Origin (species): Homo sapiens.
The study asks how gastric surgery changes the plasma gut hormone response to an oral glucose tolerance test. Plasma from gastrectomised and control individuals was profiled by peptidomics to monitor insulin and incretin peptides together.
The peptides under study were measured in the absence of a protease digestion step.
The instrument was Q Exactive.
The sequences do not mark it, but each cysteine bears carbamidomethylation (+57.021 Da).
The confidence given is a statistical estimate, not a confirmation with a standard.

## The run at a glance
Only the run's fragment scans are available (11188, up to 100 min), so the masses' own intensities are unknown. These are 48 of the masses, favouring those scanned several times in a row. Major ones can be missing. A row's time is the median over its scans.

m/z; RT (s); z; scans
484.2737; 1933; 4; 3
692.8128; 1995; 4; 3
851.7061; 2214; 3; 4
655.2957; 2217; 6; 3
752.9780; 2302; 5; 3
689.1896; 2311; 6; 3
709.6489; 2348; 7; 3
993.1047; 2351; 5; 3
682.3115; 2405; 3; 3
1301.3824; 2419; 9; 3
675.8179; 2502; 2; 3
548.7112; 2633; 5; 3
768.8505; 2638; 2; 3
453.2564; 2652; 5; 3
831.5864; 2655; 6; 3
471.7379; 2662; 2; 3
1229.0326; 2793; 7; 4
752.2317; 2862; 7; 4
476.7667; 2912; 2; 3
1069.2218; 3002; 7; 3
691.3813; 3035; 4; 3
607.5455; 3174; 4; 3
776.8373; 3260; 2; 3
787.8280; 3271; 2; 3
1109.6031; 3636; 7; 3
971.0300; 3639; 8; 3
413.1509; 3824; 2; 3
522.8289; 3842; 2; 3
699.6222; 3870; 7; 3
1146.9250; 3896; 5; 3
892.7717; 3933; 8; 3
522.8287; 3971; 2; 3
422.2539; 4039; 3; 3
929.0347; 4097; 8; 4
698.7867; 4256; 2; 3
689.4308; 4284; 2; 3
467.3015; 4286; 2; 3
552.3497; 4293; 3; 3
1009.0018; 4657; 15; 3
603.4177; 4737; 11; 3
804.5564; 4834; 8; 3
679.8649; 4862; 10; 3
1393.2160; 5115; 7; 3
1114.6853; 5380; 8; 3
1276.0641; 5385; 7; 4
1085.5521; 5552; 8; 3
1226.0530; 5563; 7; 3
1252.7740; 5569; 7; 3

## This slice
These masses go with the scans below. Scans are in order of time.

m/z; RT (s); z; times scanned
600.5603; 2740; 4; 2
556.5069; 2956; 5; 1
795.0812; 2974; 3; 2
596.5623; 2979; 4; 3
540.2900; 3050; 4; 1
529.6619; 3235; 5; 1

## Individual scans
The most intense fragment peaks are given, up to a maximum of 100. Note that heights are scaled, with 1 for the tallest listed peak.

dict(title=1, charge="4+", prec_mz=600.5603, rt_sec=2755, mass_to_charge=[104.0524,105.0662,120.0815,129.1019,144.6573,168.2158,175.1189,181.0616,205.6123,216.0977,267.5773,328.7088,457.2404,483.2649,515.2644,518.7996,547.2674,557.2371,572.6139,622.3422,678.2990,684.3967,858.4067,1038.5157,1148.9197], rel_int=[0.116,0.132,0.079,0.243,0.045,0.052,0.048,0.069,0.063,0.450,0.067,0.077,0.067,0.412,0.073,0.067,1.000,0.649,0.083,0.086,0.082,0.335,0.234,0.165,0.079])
Peptide: SQLQKVPPEWKALTDMPQM[Oxidation]R
Certainty: 85%
Competing matches: something else (confidence 15%)
Peak labels: 547.2674 y4 | 216.0977 b2 | 483.2649 y4-CH4SO | 684.3967 b6 | 858.4067 y14^2 | 104.0524 immonium M | 572.6139 y14^3 | 678.2990 y5 | 515.2644 internal EWKA | 457.2404 b4 | 175.1189 y1

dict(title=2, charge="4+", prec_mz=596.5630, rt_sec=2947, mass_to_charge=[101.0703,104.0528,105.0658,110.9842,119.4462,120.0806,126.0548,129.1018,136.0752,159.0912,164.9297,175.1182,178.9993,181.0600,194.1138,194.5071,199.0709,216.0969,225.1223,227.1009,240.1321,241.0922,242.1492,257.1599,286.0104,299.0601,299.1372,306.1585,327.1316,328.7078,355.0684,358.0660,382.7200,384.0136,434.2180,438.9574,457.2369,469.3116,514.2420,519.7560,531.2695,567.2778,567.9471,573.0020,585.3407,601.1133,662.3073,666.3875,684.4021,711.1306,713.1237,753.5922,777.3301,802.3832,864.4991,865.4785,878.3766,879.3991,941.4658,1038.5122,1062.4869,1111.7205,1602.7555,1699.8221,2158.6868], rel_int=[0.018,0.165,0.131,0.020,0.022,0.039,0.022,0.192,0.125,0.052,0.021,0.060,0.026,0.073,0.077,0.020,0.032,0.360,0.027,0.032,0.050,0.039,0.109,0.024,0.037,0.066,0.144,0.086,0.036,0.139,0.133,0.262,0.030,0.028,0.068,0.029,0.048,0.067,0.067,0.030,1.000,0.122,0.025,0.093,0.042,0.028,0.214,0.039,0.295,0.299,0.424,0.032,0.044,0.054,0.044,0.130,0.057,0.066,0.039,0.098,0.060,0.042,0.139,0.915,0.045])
Compared with scan 1, the neutral mass is about 15.99 Da lighter. The peaks in common include scan 1's b2, b4, b6 and y1. Moved by the same mass, divided by the ion's charge: that scan's y4 to 531.2695, y5 to 662.3073, y14^3 to 567.2778.
Peptide: SQLQKVPPEWKALTDMPQMR
Certainty: 99%
Peak labels: 531.2695 y4 | 1699.8221 y14 | 216.0969 b2 | 684.4021 b6 | 662.3073 y5 | 104.0528 immonium M | 1602.7555 y13 | 567.2778 y14^3 | 242.1492 internal QL | 306.1585 y2 | 434.2180 y3 | 469.3116 internal LQKV | 514.2420 y4-NH3 | 175.1182 y1 | 1062.4869 y9 | 878.3766 y7 | 159.0912 immonium W | 457.2369 b4 | 777.3301 y6 | 585.3407 b5 | 666.3875 b6-H2O | 199.0709 b2-NH3 | 227.1009 internal PE | 382.7200 b7-NH3^2 | 257.1599 internal QK | 101.0703 immonium Q

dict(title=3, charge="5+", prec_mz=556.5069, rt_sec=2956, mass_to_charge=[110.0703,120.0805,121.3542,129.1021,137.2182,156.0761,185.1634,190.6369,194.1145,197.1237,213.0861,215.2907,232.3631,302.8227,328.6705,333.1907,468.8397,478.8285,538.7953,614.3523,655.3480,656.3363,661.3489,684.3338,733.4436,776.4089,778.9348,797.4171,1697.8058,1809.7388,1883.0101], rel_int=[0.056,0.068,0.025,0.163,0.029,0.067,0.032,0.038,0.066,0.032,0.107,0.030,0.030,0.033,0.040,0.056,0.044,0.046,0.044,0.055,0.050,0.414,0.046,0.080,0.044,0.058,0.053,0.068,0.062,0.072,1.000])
Peptide: M[Oxidation]KPVPDLVPGNFKSQLQKVPPEWK
Certainty: 55%
Competing matches: something else (confidence 45%)
Peak labels: 1883.0101 y16 | 656.3363 y5 | 129.1021 y1-H2O | 213.0861 internal PD | 684.3338 b6 | 120.0805 immonium F | 797.4171 b7 | 333.1907 y2 | 328.6705 y5^2

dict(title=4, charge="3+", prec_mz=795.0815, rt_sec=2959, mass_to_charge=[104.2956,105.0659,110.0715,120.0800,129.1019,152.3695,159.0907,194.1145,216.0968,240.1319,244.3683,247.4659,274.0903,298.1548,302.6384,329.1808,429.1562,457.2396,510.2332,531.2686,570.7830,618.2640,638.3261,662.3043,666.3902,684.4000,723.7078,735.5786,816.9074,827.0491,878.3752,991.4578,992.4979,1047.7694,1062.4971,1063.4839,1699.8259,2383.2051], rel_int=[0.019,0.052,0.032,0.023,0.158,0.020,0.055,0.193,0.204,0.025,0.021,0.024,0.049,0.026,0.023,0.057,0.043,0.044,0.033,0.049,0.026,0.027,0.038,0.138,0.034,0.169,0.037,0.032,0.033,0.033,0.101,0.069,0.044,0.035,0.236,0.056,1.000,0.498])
Same neutral mass as scan 2, at another charge and at about the same time. The peaks in common include that scan's b2, b4, b6, y4, y5, y7, y9 and y14.
Peptide: SQLQKVPPEWKALTDMPQMR
Certainty: 90%
Peak labels: 1699.8259 y14 | 2383.2051 parent | 1062.4971 y9 | 216.0968 b2 | 684.4000 b6 | 662.3043 y5 | 878.3752 y7 | 991.4578 y8 | 329.1808 b3 | 159.0907 immonium W | 531.2686 y4 | 457.2396 b4 | 638.3261 internal PPEWK | 666.3902 b6-H2O | 510.2332 internal PPEW

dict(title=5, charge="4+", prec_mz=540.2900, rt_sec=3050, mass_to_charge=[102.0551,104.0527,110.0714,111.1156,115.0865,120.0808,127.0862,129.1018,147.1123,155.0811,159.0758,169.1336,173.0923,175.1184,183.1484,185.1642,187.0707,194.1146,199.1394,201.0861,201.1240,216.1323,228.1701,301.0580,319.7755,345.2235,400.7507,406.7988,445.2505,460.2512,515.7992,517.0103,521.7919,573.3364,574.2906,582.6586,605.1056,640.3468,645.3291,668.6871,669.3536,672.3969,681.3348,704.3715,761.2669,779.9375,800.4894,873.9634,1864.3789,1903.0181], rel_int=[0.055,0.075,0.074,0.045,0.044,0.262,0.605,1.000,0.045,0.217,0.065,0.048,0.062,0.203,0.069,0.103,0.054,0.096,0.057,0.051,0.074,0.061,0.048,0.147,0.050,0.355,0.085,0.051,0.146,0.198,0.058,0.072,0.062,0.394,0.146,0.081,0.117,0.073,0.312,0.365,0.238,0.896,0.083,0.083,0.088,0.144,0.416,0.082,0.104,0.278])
Peptide: PTGTGESKCPLMVKVLDAVR
Certainty: 90%
Peak labels: 672.3969 y6 | 800.4894 y7 | 573.3364 y5 | 345.2235 y3 | 1903.0181 y17 | 175.1184 y1 | 460.2512 y4 | 400.7507 y7^2 | 104.0527 immonium M | 515.7992 y9^2 | 102.0551 immonium E

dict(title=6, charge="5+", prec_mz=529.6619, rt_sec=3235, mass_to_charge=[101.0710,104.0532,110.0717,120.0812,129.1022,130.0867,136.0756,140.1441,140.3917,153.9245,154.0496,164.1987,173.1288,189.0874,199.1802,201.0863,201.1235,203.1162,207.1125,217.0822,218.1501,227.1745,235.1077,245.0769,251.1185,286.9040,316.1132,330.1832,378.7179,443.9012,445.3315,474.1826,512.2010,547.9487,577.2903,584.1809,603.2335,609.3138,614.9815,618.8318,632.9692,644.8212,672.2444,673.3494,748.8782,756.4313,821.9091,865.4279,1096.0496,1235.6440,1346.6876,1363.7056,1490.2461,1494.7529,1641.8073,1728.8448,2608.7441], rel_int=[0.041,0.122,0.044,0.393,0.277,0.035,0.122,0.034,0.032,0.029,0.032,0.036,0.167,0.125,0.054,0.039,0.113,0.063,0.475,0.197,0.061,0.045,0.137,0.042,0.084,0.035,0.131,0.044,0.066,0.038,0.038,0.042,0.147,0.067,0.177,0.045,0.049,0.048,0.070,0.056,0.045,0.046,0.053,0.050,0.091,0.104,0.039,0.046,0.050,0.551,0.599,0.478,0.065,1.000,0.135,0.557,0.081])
Peptide: SEAEDASLLSFMQGYMKHATKTAK
Certainty: 90%
Peak labels: 1494.7529 y13 | 1346.6876 y12-NH3 | 1728.8448 y15 | 1235.6440 y11 | 1363.7056 y12 | 207.1125 internal SF-CO | 120.0812 immonium F | 129.1022 y1-H2O | 217.0822 b2 | 235.1077 internal SF | 1641.8073 y14 | 316.1132 internal AED | 189.0874 a2 | 136.0756 immonium Y | 104.0532 immonium M | 201.1235 y2-NH3 | 756.4313 y7 | 547.9487 y14^3 | 378.7179 y7^2 | 218.1501 y2 | 199.1802 internal LL-CO | 672.2444 b7-H2O | 673.3494 y12-H2O^2 | 603.2335 b6 | 609.3138 y11-H2O^2 | 227.1745 internal LL | 110.0717 immonium H | 245.0769 internal ED | 101.0710 immonium Q | 201.0863 internal EA | 130.0867 y1-NH3

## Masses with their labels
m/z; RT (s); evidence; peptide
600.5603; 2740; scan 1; SQLQKVPPEWKALTDMPQM[Oxidation]R
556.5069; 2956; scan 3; M[Oxidation]KPVPDLVPGNFKSQLQKVPPEWK (uncertain)
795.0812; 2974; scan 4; SQLQKVPPEWKALTDMPQMR
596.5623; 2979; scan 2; SQLQKVPPEWKALTDMPQMR
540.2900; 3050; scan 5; PTGTGESKCPLMVKVLDAVR
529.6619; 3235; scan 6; SEAEDASLLSFMQGYMKHATKTAK